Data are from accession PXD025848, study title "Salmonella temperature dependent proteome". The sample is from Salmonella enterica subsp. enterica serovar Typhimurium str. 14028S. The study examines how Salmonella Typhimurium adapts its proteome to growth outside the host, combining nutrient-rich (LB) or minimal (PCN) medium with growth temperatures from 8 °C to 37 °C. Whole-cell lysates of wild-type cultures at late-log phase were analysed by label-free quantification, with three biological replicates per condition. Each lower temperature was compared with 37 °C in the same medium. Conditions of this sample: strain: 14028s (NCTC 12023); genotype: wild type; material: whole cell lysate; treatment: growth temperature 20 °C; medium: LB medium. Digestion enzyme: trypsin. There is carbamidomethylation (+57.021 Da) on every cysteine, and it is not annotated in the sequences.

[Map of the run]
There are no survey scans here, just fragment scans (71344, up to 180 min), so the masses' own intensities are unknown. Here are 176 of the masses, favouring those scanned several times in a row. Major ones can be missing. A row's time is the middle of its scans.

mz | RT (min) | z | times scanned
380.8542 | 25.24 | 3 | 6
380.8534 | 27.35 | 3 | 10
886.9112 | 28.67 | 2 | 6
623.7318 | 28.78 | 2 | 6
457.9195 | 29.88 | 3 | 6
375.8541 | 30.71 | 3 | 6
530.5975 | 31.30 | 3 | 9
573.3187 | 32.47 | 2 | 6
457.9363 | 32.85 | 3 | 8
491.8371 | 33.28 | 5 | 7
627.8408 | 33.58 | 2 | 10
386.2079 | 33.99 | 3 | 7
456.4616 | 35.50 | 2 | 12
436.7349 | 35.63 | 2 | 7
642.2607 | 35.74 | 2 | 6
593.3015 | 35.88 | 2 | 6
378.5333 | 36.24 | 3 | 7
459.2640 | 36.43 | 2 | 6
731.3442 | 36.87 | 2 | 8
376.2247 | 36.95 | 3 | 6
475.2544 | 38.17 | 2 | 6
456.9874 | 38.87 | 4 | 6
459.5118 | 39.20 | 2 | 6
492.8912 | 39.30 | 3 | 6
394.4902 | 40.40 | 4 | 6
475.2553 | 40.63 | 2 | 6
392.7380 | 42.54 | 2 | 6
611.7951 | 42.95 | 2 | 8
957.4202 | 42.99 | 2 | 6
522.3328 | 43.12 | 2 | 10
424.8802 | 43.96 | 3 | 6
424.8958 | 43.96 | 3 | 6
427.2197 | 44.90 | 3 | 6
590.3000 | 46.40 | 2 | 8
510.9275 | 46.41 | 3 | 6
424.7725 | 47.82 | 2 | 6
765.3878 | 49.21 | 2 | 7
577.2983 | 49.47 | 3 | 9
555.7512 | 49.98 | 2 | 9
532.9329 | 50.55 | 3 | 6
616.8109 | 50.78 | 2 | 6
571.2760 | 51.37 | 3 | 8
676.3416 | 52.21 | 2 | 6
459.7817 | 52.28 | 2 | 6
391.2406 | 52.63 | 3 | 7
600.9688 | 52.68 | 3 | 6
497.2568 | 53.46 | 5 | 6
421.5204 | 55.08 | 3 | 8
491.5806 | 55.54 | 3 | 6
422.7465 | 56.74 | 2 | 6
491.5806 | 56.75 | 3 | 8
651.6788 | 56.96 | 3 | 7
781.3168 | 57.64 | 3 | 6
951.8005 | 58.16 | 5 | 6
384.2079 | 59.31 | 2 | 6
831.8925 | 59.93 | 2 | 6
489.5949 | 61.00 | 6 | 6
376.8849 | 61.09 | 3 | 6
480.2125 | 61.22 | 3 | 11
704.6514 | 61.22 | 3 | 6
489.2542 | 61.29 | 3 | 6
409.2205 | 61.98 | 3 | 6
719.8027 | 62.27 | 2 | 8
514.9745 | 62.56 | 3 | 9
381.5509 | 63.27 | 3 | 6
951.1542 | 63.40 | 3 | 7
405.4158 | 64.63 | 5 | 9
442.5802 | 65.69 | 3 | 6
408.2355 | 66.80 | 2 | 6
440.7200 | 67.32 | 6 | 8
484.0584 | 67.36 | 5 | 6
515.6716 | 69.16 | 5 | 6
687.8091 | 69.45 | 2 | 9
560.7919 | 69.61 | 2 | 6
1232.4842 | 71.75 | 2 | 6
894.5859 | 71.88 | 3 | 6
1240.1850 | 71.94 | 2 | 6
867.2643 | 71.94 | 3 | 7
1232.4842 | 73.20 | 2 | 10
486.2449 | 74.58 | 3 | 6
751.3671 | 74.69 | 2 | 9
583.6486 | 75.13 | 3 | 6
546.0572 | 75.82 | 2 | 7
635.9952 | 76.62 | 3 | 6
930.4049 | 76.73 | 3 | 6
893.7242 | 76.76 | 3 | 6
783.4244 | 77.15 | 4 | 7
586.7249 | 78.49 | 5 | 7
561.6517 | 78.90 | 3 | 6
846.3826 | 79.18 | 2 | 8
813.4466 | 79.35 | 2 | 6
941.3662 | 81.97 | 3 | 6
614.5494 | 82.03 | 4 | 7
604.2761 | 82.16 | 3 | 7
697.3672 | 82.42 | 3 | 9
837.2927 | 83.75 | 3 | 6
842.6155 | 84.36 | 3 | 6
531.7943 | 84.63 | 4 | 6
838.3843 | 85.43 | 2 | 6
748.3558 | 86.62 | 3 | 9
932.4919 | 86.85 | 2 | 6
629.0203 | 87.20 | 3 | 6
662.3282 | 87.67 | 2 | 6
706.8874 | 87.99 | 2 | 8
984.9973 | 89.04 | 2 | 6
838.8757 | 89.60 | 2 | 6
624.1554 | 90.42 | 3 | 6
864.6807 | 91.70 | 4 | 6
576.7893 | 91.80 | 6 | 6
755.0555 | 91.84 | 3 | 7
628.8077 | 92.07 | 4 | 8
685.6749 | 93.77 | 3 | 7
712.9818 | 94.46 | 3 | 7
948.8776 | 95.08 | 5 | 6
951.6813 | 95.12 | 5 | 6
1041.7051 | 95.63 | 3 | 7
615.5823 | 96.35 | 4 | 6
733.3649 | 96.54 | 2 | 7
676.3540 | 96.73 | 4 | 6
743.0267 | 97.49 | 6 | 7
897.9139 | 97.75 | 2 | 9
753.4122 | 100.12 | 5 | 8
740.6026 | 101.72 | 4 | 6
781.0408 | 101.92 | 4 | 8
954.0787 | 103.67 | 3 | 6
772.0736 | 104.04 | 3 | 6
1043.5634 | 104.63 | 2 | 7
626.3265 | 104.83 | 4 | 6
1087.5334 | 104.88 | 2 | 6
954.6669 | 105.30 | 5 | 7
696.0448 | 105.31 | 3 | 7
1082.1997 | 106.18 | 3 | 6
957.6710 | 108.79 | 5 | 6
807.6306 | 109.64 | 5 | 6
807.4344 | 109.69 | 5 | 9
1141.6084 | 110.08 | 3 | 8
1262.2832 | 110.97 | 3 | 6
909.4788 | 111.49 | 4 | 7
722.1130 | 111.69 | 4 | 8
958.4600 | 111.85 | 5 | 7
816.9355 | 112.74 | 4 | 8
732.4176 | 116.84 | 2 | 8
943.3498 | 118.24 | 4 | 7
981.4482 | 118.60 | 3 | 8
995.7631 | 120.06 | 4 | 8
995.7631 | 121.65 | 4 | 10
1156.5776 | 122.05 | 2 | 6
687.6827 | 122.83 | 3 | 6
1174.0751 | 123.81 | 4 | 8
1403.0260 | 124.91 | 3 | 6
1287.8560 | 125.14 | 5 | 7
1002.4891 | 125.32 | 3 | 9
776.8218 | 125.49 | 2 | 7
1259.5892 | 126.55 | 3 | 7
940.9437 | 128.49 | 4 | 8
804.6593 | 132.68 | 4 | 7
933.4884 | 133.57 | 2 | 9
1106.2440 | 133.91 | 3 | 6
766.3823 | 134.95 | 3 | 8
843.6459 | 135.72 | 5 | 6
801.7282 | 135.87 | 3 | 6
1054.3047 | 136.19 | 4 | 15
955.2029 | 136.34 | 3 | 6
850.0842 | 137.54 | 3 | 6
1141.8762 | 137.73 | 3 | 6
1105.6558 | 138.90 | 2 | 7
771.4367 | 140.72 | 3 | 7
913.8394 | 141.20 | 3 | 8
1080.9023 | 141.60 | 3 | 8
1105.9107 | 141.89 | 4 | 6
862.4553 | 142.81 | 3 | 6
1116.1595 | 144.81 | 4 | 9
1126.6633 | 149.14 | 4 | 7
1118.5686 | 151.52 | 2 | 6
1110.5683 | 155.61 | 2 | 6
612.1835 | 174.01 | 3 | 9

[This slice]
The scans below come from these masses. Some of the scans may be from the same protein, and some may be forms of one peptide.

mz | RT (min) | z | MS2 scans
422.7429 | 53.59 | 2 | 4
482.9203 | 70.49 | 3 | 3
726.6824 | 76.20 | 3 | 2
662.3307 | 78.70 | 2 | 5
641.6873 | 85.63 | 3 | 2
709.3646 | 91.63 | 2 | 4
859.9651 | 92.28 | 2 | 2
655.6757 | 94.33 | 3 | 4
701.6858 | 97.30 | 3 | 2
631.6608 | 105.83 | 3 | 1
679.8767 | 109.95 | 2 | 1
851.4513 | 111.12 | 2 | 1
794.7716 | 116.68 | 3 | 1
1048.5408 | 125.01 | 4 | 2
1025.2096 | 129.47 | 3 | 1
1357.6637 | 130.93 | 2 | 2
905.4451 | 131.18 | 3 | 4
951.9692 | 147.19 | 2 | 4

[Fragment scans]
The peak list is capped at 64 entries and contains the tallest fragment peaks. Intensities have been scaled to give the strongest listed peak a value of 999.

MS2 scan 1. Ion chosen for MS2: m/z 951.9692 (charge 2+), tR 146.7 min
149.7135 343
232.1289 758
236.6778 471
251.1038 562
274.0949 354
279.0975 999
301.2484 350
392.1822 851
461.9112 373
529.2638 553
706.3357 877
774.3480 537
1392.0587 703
Identified fragments:
m/z 232.1289: y2 +NV
m/z 279.0975: b2 +DY
m/z 392.1822: b3 +I
m/z 706.3357: b12++
m/z 251.1038: a2
Top candidate: DYIVKDGDIMNFLFNV (good, 90%)
From: Ribosome-binding ATPase YchF (ychF, A0A0F6B282)

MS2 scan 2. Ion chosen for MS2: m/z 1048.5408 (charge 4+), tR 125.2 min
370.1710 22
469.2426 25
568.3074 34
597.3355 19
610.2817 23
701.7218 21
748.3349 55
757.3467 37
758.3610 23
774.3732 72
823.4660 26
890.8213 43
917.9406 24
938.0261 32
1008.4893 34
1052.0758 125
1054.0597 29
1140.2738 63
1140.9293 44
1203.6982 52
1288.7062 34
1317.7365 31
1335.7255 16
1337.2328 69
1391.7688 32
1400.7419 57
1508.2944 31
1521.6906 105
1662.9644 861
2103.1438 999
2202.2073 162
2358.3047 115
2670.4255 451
Identified fragments:
m/z 1662.9644: y14
m/z 938.0261: y16++ +PD
m/z 2103.1438: y18 +PM
m/z 1052.0758: y18++
m/z 701.7218: y18+++
m/z 2202.2073: y19 +V
m/z 2358.3047: y21 +GV
m/z 2670.4255: y24 +PNT
m/z 1335.7255: y24++
m/z 890.8213: y24+++
m/z 774.3732: b8
m/z 1521.6906: b14
m/z 823.4660: y14-NH3++
m/z 610.2817: b7-NH3
m/z 757.3467: b8-NH3
m/z 370.1710: internal PNTG
m/z 469.2426: internal PNTGV
m/z 568.3074: internal PNTGVV
m/z 748.3349: internal PFCTIE
Top candidate: AGIEAANFPFCTIEPNTGVVPMPDPRLDQLAEIVKPQR (tentative, 60%)
From: Ribosome-binding ATPase YchF (ychF, A0A0F6B282), if the peptide is right

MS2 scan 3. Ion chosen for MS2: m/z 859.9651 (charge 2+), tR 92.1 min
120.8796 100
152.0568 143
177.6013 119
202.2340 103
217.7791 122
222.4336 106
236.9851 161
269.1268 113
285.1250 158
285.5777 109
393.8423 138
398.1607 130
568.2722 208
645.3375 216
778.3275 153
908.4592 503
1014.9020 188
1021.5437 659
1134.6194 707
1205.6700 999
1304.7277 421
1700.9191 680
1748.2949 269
Identified fragments:
m/z 908.4592: y8
m/z 1021.5437: y9 +L
m/z 1134.6194: y10 +I
m/z 1205.6700: y11 +A
m/z 1304.7277: y12 +V
m/z 269.1268: b3-H2O
m/z 398.1607: b4-NH3
m/z 568.2722: b6-NH3
Top candidate: QASQVAILNANYIASR (good, 90%)
From: Glycine dehydrogenase (decarboxylating) (gcvP, Q8ZM76)

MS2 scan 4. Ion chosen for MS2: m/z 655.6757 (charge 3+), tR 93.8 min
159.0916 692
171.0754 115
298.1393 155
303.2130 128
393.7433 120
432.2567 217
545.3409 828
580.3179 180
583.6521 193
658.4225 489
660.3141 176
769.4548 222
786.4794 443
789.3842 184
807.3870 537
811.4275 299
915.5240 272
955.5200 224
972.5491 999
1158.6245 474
Identified fragments:
m/z 303.2130: y2 +RK
m/z 432.2567: y3 +E
m/z 545.3409: y4 +I
m/z 658.4225: y5 +I
m/z 786.4794: y6 +Q
m/z 393.7433: y6++
m/z 915.5240: y7 +E
m/z 972.5491: y8 +G
m/z 1158.6245: y9 +W
m/z 583.6521: y14+++
m/z 660.3141: b6
m/z 807.3870: b7 +F
m/z 769.4548: y6-NH3
m/z 955.5200: y8-NH3
m/z 789.3842: b7-H2O
m/z 159.0916: imm W
Top candidate: TDKDSLFWGEQIIERK (firm, 99%)
From: Flavoprotein WrbA (wrbA, A0A379VTF0)

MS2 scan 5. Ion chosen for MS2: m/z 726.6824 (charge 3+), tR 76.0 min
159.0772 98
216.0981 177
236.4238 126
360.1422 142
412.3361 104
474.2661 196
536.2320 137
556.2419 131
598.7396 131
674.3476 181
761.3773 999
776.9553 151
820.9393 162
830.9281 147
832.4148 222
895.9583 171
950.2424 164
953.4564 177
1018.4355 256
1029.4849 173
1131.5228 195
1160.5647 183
Identified fragments:
m/z 474.2661: y4
m/z 674.3476: y6 +AE
m/z 761.3773: y7 +S
m/z 832.4148: y8 +A
m/z 830.9281: y16++
m/z 159.0772: b2 +AS
m/z 1018.4355: b10
m/z 1131.5228: b11 +I
m/z 1029.4849: y10-H2O
m/z 216.0981: internal NT
Top candidate: ASDDEGTRVSINTASAEDLAR (good, 90%)
From: Uncharacterized protein YbaV (ybaV, A0A0F6AXT3)

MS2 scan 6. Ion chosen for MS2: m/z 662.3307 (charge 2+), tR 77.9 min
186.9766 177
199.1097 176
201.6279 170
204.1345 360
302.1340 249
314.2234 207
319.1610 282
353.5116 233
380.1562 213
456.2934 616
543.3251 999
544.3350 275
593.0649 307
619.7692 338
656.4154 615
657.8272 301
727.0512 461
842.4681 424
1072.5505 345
Identified fragments: no assignments
Top candidate: none found

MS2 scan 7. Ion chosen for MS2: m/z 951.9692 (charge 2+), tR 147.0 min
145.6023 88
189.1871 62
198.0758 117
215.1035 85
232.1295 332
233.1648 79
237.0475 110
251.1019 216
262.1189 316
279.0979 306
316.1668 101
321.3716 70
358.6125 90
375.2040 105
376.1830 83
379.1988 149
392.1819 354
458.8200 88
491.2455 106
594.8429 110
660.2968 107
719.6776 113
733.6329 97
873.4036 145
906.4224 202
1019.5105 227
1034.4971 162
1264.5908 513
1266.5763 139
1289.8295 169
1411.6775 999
Same precursor as scan 1 and at about the same time. Shared peaks include scan 1's b2, b3 and y2.
Identified fragments:
m/z 232.1295: y2 +NV
m/z 379.1988: y3 +F
m/z 279.0979: b2 +DY
m/z 392.1819: b3 +I
m/z 906.4224: b8
m/z 1019.5105: b9 +I
m/z 1264.5908: b11 +MN
m/z 215.1035: y2-NH3
m/z 1266.5763: y11-H2O
m/z 251.1019: a2
m/z 262.1189: internal NF
m/z 375.2040: internal NFL
Top candidate: DYIVKDGDIMNFLFNV (firm, 99%)
From: Ribosome-binding ATPase YchF (ychF, A0A0F6B282)

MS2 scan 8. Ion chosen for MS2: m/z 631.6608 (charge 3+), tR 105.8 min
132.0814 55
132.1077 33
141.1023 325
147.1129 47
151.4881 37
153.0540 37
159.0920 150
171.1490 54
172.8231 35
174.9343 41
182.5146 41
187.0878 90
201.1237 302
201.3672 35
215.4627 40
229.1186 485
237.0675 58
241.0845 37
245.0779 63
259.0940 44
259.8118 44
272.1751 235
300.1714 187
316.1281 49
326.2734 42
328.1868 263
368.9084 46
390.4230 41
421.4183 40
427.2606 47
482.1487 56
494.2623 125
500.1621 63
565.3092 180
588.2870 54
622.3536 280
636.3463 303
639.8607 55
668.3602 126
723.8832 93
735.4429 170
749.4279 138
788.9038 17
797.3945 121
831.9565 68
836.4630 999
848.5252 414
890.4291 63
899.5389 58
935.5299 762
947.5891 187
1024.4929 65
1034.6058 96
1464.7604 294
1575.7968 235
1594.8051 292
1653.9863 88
Identified fragments:
m/z 147.1129: y1 +K
m/z 494.2623: y4 +AFE
m/z 622.3536: y5 +K
m/z 735.4429: y6 +I
m/z 848.5252: y7 +L
m/z 947.5891: y8 +V
m/z 639.8607: y11++ +SDE
m/z 668.3602: y12++ +G
m/z 1464.7604: y13 +E
m/z 797.3945: y14++ +E
m/z 890.4291: y15++ +W
m/z 300.1714: b2 +IW
m/z 723.8832: y13-H2O++
m/z 1575.7968: y14-H2O
m/z 788.9038: y14-NH3++
m/z 272.1751: a2
m/z 159.0920: imm W
Top candidate: IWEEGSDEVLIKAFEK (firm, 99%)
From: Flavoprotein WrbA (wrbA, A0A379VTF0)
Probably co-isolated: DLVVSLAYQVR, charge 2, m/z 631.86; its peaks: b2 229.1186, b3 328.1868, y4 565.3092, y5 636.3463, y6 749.4279, y7 836.4630, y8 935.5299, y9 1034.6058

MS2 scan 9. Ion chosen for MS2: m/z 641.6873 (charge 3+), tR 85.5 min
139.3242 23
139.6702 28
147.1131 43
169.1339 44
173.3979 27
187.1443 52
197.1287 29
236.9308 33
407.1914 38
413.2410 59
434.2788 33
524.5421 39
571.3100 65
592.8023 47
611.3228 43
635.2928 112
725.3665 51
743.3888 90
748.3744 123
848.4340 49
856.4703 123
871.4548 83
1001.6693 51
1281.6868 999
Identified fragments:
m/z 147.1131: y1 +K
m/z 571.3100: y6
m/z 871.4548: y10
m/z 743.3888: b6
m/z 856.4703: b7 +I
m/z 1281.6868: b12
m/z 725.3665: b6-H2O
m/z 169.1339: internal PV-CO
m/z 197.1287: internal PV
Top candidate: EVRAWTIPVGATAPQAAGK (good, 90%)
From: Ribosome-binding ATPase YchF (ychF, A0A0F6B282)

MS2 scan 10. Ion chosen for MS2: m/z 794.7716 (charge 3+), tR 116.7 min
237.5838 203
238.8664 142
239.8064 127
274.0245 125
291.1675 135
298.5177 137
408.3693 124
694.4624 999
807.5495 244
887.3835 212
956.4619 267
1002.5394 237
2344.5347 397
Identified fragments:
m/z 694.4624: y6
m/z 807.5495: y7 +L
m/z 956.4619: b8
Top candidate: RFTSYIGMGYTAVQLPPVILR (tentative, 60%)
From: Glycine dehydrogenase (decarboxylating) (gcvP, Q8ZM76), if the peptide is right

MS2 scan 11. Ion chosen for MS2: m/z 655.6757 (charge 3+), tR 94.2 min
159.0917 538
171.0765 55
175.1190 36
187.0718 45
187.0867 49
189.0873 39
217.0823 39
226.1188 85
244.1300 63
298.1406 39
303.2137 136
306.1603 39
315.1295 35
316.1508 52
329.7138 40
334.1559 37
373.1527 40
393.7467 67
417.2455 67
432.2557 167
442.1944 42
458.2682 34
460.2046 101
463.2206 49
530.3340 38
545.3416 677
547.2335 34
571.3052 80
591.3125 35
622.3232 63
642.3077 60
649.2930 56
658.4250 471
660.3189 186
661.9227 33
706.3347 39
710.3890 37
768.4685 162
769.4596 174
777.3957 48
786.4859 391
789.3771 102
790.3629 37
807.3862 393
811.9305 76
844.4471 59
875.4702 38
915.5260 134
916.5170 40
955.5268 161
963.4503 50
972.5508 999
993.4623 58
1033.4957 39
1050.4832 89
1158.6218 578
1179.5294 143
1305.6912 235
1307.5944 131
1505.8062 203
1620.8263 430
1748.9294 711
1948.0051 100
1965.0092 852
Same precursor as scan 4 and at about the same time. Shared peaks include that scan's y3, y4, y5, y6, y6++, y7, y8 and y9.
Identified fragments:
m/z 303.2137: y2 +RK
m/z 432.2557: y3 +E
m/z 545.3416: y4 +I
m/z 658.4250: y5 +I
m/z 329.7138: y5++
m/z 786.4859: y6 +Q
m/z 393.7467: y6++
m/z 915.5260: y7 +E
m/z 458.2682: y7++
m/z 972.5508: y8 +G
m/z 1158.6218: y9 +W
m/z 1305.6912: y10 +F
m/z 1505.8062: y12 +SL
m/z 1620.8263: y13 +D
m/z 1748.9294: y14 +K
m/z 217.0823: b2 +TD
m/z 460.2046: b4 +KD
m/z 547.2335: b5 +S
m/z 660.3189: b6 +L
m/z 807.3862: b7 +F
m/z 993.4623: b8 +W
m/z 1050.4832: b9 +G
m/z 1179.5294: b10 +E
m/z 1307.5944: b11 +Q
m/z 768.4685: y6-H2O
m/z 769.4596: y6-NH3
m/z 955.5268: y8-NH3
m/z 571.3052: y9-NH3++
m/z 442.1944: b4-H2O
m/z 642.3077: b6-H2O
m/z 789.3771: b7-H2O
m/z 790.3629: b7-NH3
m/z 189.0873: a2
m/z 1965.0092: parent
m/z 187.0718: internal GE
m/z 244.1300: internal DK
m/z 298.1406: internal DSL-H2O
m/z 306.1603: internal FW-CO
m/z 315.1295: internal GEQ
m/z 316.1508: internal DSL
m/z 334.1559: internal FW
m/z 373.1527: internal WGE
m/z 463.2206: internal DSLF
m/z 159.0917: imm W
Top candidate: TDKDSLFWGEQIIERK (firm, 99%)
From: Flavoprotein WrbA (wrbA, A0A379VTF0)

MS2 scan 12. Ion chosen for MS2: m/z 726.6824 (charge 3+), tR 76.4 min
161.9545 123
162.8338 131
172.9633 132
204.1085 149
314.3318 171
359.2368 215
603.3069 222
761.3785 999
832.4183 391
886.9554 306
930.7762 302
Identified fragments:
m/z 359.2368: y3 +LAR
m/z 603.3069: y5 +ED
m/z 761.3785: y7 +SA
m/z 832.4183: y8 +A
m/z 886.9554: y17-NH3++
Top candidate: ASDDEGTRVSINTASAEDLAR (tentative, 60%)
From: Uncharacterized protein YbaV (ybaV, A0A0F6AXT3), if the peptide is right

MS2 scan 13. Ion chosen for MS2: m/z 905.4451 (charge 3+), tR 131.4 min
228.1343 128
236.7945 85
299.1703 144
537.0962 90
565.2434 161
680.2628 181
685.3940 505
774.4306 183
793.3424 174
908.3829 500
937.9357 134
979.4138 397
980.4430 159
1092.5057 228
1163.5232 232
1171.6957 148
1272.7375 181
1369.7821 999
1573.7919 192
Identified fragments:
m/z 565.2434: y4
m/z 680.2628: y5 +D
m/z 793.3424: y6 +L
m/z 908.3829: y7 +D
m/z 979.4138: y8 +A
m/z 1092.5057: y9 +L
m/z 1163.5232: y10 +A
Top candidate: VNPVEDIDVINTELALADLDTCER (good, 90%)
From: Ribosome-binding ATPase YchF (ychF, A0A0F6B282)

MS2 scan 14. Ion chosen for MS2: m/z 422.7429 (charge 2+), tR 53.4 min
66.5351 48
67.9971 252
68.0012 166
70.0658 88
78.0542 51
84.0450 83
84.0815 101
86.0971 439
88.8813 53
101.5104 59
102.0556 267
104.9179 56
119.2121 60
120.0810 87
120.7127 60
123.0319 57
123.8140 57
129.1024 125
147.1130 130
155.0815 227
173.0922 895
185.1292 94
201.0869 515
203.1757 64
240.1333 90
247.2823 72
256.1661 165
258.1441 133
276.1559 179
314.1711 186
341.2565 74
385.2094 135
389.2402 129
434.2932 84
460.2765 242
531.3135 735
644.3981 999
Identified fragments:
m/z 147.1130: y1 +K
m/z 276.1559: y2 +E
m/z 389.2402: y3 +L
m/z 460.2765: y4 +A
m/z 531.3135: y5 +A
m/z 644.3981: y6 +L
m/z 201.0869: b2 +AE
m/z 314.1711: b3 +L
m/z 385.2094: b4 +A
m/z 129.1024: y1-H2O
m/z 258.1441: y2-H2O
m/z 173.0922: a2
m/z 185.1292: internal LA
m/z 256.1661: internal LAA
m/z 84.0450: imm E-H2O
m/z 84.0815: imm K-NH3
m/z 86.0971: imm L/I
m/z 102.0556: imm E
Top candidate: AELAALEK (firm, 99%)
From: Ribosome-binding ATPase YchF (ychF, A0A0F6B282)

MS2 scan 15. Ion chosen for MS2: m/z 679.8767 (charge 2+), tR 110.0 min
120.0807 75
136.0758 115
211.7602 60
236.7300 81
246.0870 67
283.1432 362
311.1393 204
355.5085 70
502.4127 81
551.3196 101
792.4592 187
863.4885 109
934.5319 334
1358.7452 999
Identified fragments:
m/z 551.3196: y5
m/z 792.4592: y8 +GAI
m/z 863.4885: y9 +A
m/z 934.5319: y10 +A
m/z 311.1393: b2 +YF
m/z 283.1432: a2
m/z 120.0807: imm F
m/z 136.0758: imm Y
Top candidate: YFLAAGAIGALYK as its M+1 isotope (good, 90%)
From: L-serine dehydratase (sdaA, A0A0F6B2D3)

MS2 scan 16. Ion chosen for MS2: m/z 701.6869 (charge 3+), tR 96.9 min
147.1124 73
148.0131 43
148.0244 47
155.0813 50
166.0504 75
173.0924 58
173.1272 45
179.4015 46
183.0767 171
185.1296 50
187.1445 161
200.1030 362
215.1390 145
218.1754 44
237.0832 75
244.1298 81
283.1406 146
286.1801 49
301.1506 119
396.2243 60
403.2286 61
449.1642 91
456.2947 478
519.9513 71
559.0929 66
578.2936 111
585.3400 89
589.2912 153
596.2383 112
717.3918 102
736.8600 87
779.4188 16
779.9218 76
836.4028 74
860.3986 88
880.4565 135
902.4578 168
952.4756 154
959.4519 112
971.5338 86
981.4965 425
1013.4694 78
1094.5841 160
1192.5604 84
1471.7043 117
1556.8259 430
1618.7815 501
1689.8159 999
Identified fragments:
m/z 147.1124: y1 +K
m/z 403.2286: y4 +QGA
m/z 589.2912: y6 +GE
m/z 717.3918: y7 +K
m/z 880.4565: y8 +Y
m/z 981.4965: y9 +T
m/z 1094.5841: y10 +I
m/z 1471.7043: y13 +DDF
m/z 1618.7815: y14 +F
m/z 1689.8159: y15 +A
m/z 952.4756: y17++ +TI
m/z 200.1030: b2 +AQ
m/z 301.1506: b3 +T
m/z 836.4028: y15-H2O++
m/z 183.0767: b2-NH3
m/z 283.1406: b3-H2O
m/z 396.2243: b4-H2O
m/z 185.1296: internal IA
m/z 187.1445: internal TI-CO
m/z 215.1390: internal TI
m/z 449.1642: internal AFDD
Top candidate: AQTIAFDDFITYKGEQGAK (firm, 99%)
From: Ribosome-binding ATPase YchF (ychF, A0A0F6B282)

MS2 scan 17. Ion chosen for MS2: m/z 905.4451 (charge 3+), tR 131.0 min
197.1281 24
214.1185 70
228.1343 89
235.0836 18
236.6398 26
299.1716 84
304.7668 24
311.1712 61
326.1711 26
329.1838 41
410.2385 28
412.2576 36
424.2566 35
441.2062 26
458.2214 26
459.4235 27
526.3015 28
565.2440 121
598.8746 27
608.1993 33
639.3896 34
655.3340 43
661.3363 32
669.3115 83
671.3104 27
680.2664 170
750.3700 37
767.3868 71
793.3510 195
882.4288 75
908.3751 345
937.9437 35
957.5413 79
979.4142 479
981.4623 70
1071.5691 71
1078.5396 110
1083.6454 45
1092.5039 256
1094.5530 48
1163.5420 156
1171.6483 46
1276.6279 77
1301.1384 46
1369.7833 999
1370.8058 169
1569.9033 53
The same precursor as scan 13 and at about the same time. The peaks in common include that scan's y4, y5, y6, y7, y8, y9 and y10.
Identified fragments:
m/z 565.2440: y4
m/z 680.2664: y5 +D
m/z 793.3510: y6 +L
m/z 908.3751: y7 +D
m/z 979.4142: y8 +A
m/z 1092.5039: y9 +L
m/z 1163.5420: y10 +A
m/z 1276.6279: y11 +L
m/z 214.1185: b2 +VN
m/z 311.1712: b3 +P
m/z 410.2385: b4 +V
m/z 767.3868: b7 +EDI
m/z 882.4288: b8 +D
m/z 1094.5530: b10 +VI
m/z 750.3700: b7-NH3
m/z 197.1281: internal PV
m/z 228.1343: internal IN
m/z 326.1711: internal PVE
m/z 329.1838: internal INT
m/z 458.2214: internal INTE
m/z 669.3115: internal PVEDID
Top candidate: VNPVEDIDVINTELALADLDTCER (firm, 99%)
From: Ribosome-binding ATPase YchF (ychF, A0A0F6B282)

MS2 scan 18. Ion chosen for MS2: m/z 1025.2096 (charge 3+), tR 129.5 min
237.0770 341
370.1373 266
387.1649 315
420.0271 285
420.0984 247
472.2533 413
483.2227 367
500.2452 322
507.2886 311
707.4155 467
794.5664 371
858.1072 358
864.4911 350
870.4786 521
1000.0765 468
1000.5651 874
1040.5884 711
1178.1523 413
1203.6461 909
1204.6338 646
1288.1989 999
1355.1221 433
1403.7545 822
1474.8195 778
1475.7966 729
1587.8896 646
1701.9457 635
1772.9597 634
Identified fragments:
m/z 707.4155: y7
m/z 870.4786: y8 +Y
m/z 1040.5884: y10 +AV
m/z 1203.6461: y11 +Y
m/z 1403.7545: y13 +SL
m/z 1474.8195: y14 +A
m/z 1587.8896: y15 +I
m/z 1701.9457: y16 +N
m/z 1772.9597: y17 +A
m/z 1000.0765: y19++ +LL
m/z 387.1649: b4
m/z 500.2452: b5 +I
m/z 370.1373: b4-NH3
m/z 483.2227: b5-NH3
m/z 472.2533: a5
Top candidate: ANSNICTSQVLLANIASLYAVYHGPVGLK (good, 90%)
From: Glycine dehydrogenase (decarboxylating) (gcvP, Q8ZM76)

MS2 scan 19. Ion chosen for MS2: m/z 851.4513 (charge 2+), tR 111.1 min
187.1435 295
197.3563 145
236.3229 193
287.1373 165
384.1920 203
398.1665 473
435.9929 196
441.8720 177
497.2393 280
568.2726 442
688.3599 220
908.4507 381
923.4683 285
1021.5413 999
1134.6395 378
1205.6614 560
Compared with scan 3, the neutral mass is about 17.03 Da lighter. Shared peaks include that scan's y8, y9 and y11.
Identified fragments:
m/z 908.4507: y8
m/z 1021.5413: y9 +L
m/z 1205.6614: y11 +AI
m/z 398.1665: b4
m/z 497.2393: b5 +V
m/z 568.2726: b6 +A
m/z 287.1373: internal ASQ
Top candidate: [Gln->pyro-Glu]-QASQVAILNANYIASR (good, 90%)
From: Glycine dehydrogenase (decarboxylating) (gcvP, Q8ZM76)

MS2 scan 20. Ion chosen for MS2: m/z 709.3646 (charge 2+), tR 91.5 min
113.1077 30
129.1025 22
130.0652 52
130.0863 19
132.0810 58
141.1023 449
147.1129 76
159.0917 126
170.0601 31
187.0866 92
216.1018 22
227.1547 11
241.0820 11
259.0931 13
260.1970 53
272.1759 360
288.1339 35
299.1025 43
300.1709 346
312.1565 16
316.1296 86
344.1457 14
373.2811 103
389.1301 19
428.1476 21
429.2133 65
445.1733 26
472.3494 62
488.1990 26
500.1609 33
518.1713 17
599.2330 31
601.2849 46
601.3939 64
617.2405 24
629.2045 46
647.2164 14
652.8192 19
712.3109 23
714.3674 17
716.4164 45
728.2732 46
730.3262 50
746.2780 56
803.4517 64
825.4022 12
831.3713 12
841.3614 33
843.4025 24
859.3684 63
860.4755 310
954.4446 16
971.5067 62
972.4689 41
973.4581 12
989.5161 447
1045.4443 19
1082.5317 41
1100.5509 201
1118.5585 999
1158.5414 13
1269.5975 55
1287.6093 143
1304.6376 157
Compared with scan 8, this peptide measures about 475.25 Da lighter. Recurring here: scan 8's b2 and y1. Moved by the same mass, divided by the ion's charge: that scan's y6 to 260.1970 (y2 here), y7 to 373.2811 (y3 here), y8 to 472.3494 (y4 here), y13 to 989.5161 (y9 here), y15++ to 652.8192 (y11++ here).
Identified fragments:
m/z 147.1129: y1 +K
m/z 260.1970: y2 +I
m/z 373.2811: y3 +L
m/z 472.3494: y4 +V
m/z 601.3939: y5 +E
m/z 716.4164: y6 +D
m/z 803.4517: y7 +S
m/z 860.4755: y8 +G
m/z 989.5161: y9 +E
m/z 1118.5585: y10 +E
m/z 1304.6376: y11 +W
m/z 652.8192: y11++
m/z 300.1709: b2 +IW
m/z 429.2133: b3 +E
m/z 1045.4443: b9
m/z 1158.5414: b10 +L
m/z 129.1025: y1-H2O
m/z 130.0863: y1-NH3
m/z 971.5067: y9-H2O
m/z 1100.5509: y10-H2O
m/z 1287.6093: y11-NH3
m/z 272.1759: a2
m/z 241.0820: internal EE-H2O
m/z 259.0931: internal EE
m/z 288.1339: internal WE-CO
m/z 316.1296: internal WE
m/z 344.1457: internal DEV
m/z 389.1301: internal EGSD
m/z 445.1733: internal WEE
m/z 159.0917: imm W
Top candidate: IWEEGSDEVLIK (firm, 99%)
From: Flavoprotein WrbA (wrbA, A0A379VTF0)

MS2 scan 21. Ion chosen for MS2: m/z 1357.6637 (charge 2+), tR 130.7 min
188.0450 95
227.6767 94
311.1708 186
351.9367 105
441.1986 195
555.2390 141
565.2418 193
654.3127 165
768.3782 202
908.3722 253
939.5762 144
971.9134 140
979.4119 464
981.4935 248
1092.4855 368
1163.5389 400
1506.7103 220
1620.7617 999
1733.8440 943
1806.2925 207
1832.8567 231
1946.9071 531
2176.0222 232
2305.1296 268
Same neutral mass as scan 13, in a different charge state. Recurring here: scan 13's y4, y7, y8, y9 and y10.
Identified fragments:
m/z 565.2418: y4
m/z 908.3722: y7 +DLD
m/z 979.4119: y8 +A
m/z 1092.4855: y9 +L
m/z 1163.5389: y10 +A
m/z 1506.7103: y13 +TEL
m/z 1620.7617: y14 +N
m/z 1733.8440: y15 +I
m/z 2176.0222: y19
m/z 2305.1296: y20 +E
m/z 311.1708: b3 +VNP
m/z 654.3127: b6 +VED
m/z 981.4935: b9 +IDV
m/z 441.1986: internal PVED
Top candidate: VNPVEDIDVINTELALADLDTCER (firm, 99%)
From: Ribosome-binding ATPase YchF (ychF, A0A0F6B282)

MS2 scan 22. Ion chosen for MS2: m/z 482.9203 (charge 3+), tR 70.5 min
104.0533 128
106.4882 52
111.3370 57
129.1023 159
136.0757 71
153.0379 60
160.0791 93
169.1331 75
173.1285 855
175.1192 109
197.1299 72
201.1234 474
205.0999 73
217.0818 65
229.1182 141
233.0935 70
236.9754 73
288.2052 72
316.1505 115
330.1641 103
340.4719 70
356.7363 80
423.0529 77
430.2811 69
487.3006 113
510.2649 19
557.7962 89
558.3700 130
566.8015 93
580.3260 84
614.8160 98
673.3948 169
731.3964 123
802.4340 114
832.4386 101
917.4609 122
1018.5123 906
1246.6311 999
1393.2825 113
Identified fragments:
m/z 175.1192: y1 +R
m/z 288.2052: y2 +I
m/z 430.2811: y4 +AA
m/z 558.3700: y5 +K
m/z 673.3948: y6 +D
m/z 802.4340: y7 +E
m/z 917.4609: y8 +D
m/z 1018.5123: y9 +T
m/z 1246.6311: y11 +DL
m/z 201.1234: b2 +SL
m/z 316.1505: b3 +D
m/z 557.7962: y10-NH3++
m/z 614.8160: y11-H2O++
m/z 173.1285: a2
m/z 217.0818: internal TD
m/z 229.1182: internal LD
m/z 330.1641: internal DLT
Top candidate: SLDLTDEDKAAIR (firm, 99%)
From: Ribosome-binding ATPase YchF (ychF, A0A0F6B282)

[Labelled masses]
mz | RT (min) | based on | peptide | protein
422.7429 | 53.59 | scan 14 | AELAALEK | ychF
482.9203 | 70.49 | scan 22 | SLDLTDEDKAAIR | ychF
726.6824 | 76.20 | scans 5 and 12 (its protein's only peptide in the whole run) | ASDDEGTRVSINTASAEDLAR | ybaV (rests on one peptide)
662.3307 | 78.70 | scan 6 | unassigned | -
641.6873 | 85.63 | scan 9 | EVRAWTIPVGATAPQAAGK | ychF
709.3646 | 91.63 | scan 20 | IWEEGSDEVLIK | wrbA
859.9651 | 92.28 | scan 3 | QASQVAILNANYIASR | gcvP
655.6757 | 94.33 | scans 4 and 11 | TDKDSLFWGEQIIERK | wrbA
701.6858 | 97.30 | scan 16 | AQTIAFDDFITYKGEQGAK | ychF
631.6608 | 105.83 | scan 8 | IWEEGSDEVLIKAFEK | wrbA
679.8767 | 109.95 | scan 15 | YFLAAGAIGALYK as its M+1 isotope | sdaA
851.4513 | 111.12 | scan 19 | [Gln->pyro-Glu]-QASQVAILNANYIASR | gcvP
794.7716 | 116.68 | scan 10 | RFTSYIGMGYTAVQLPPVILR (uncertain) | gcvP, if the peptide is right
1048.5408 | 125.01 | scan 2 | AGIEAANFPFCTIEPNTGVVPMPDPRLDQLAEIVKPQR (uncertain) | ychF, if the peptide is right
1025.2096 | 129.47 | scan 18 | ANSNICTSQVLLANIASLYAVYHGPVGLK | gcvP
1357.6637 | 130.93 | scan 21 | VNPVEDIDVINTELALADLDTCER | ychF
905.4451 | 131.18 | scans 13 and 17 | VNPVEDIDVINTELALADLDTCER | ychF
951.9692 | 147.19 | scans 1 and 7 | DYIVKDGDIMNFLFNV | ychF

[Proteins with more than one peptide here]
- Scans 1, 7, 9, 13, 14, 16, 17, 21 and 22: 6 peptides of Ribosome-binding ATPase YchF (ychF, A0A0F6B282). These scans cover residues 119-142, 160-167, 180-192, 289-307, 319-337 and 348-363 of its 363 residues. Scan 2 may belong here too.
- Scans 3, 18 and 19: 2 peptides of Glycine dehydrogenase (decarboxylating) (gcvP, Q8ZM76). These scans cover residues 330-358 and 780-795 of its 957 residues. Scan 10 may belong here too.
- Scans 4, 8, 11 and 20: 3 peptides of Flavoprotein WrbA (wrbA, A0A379VTF0). These scans cover residues 248-279 of its 281 residues.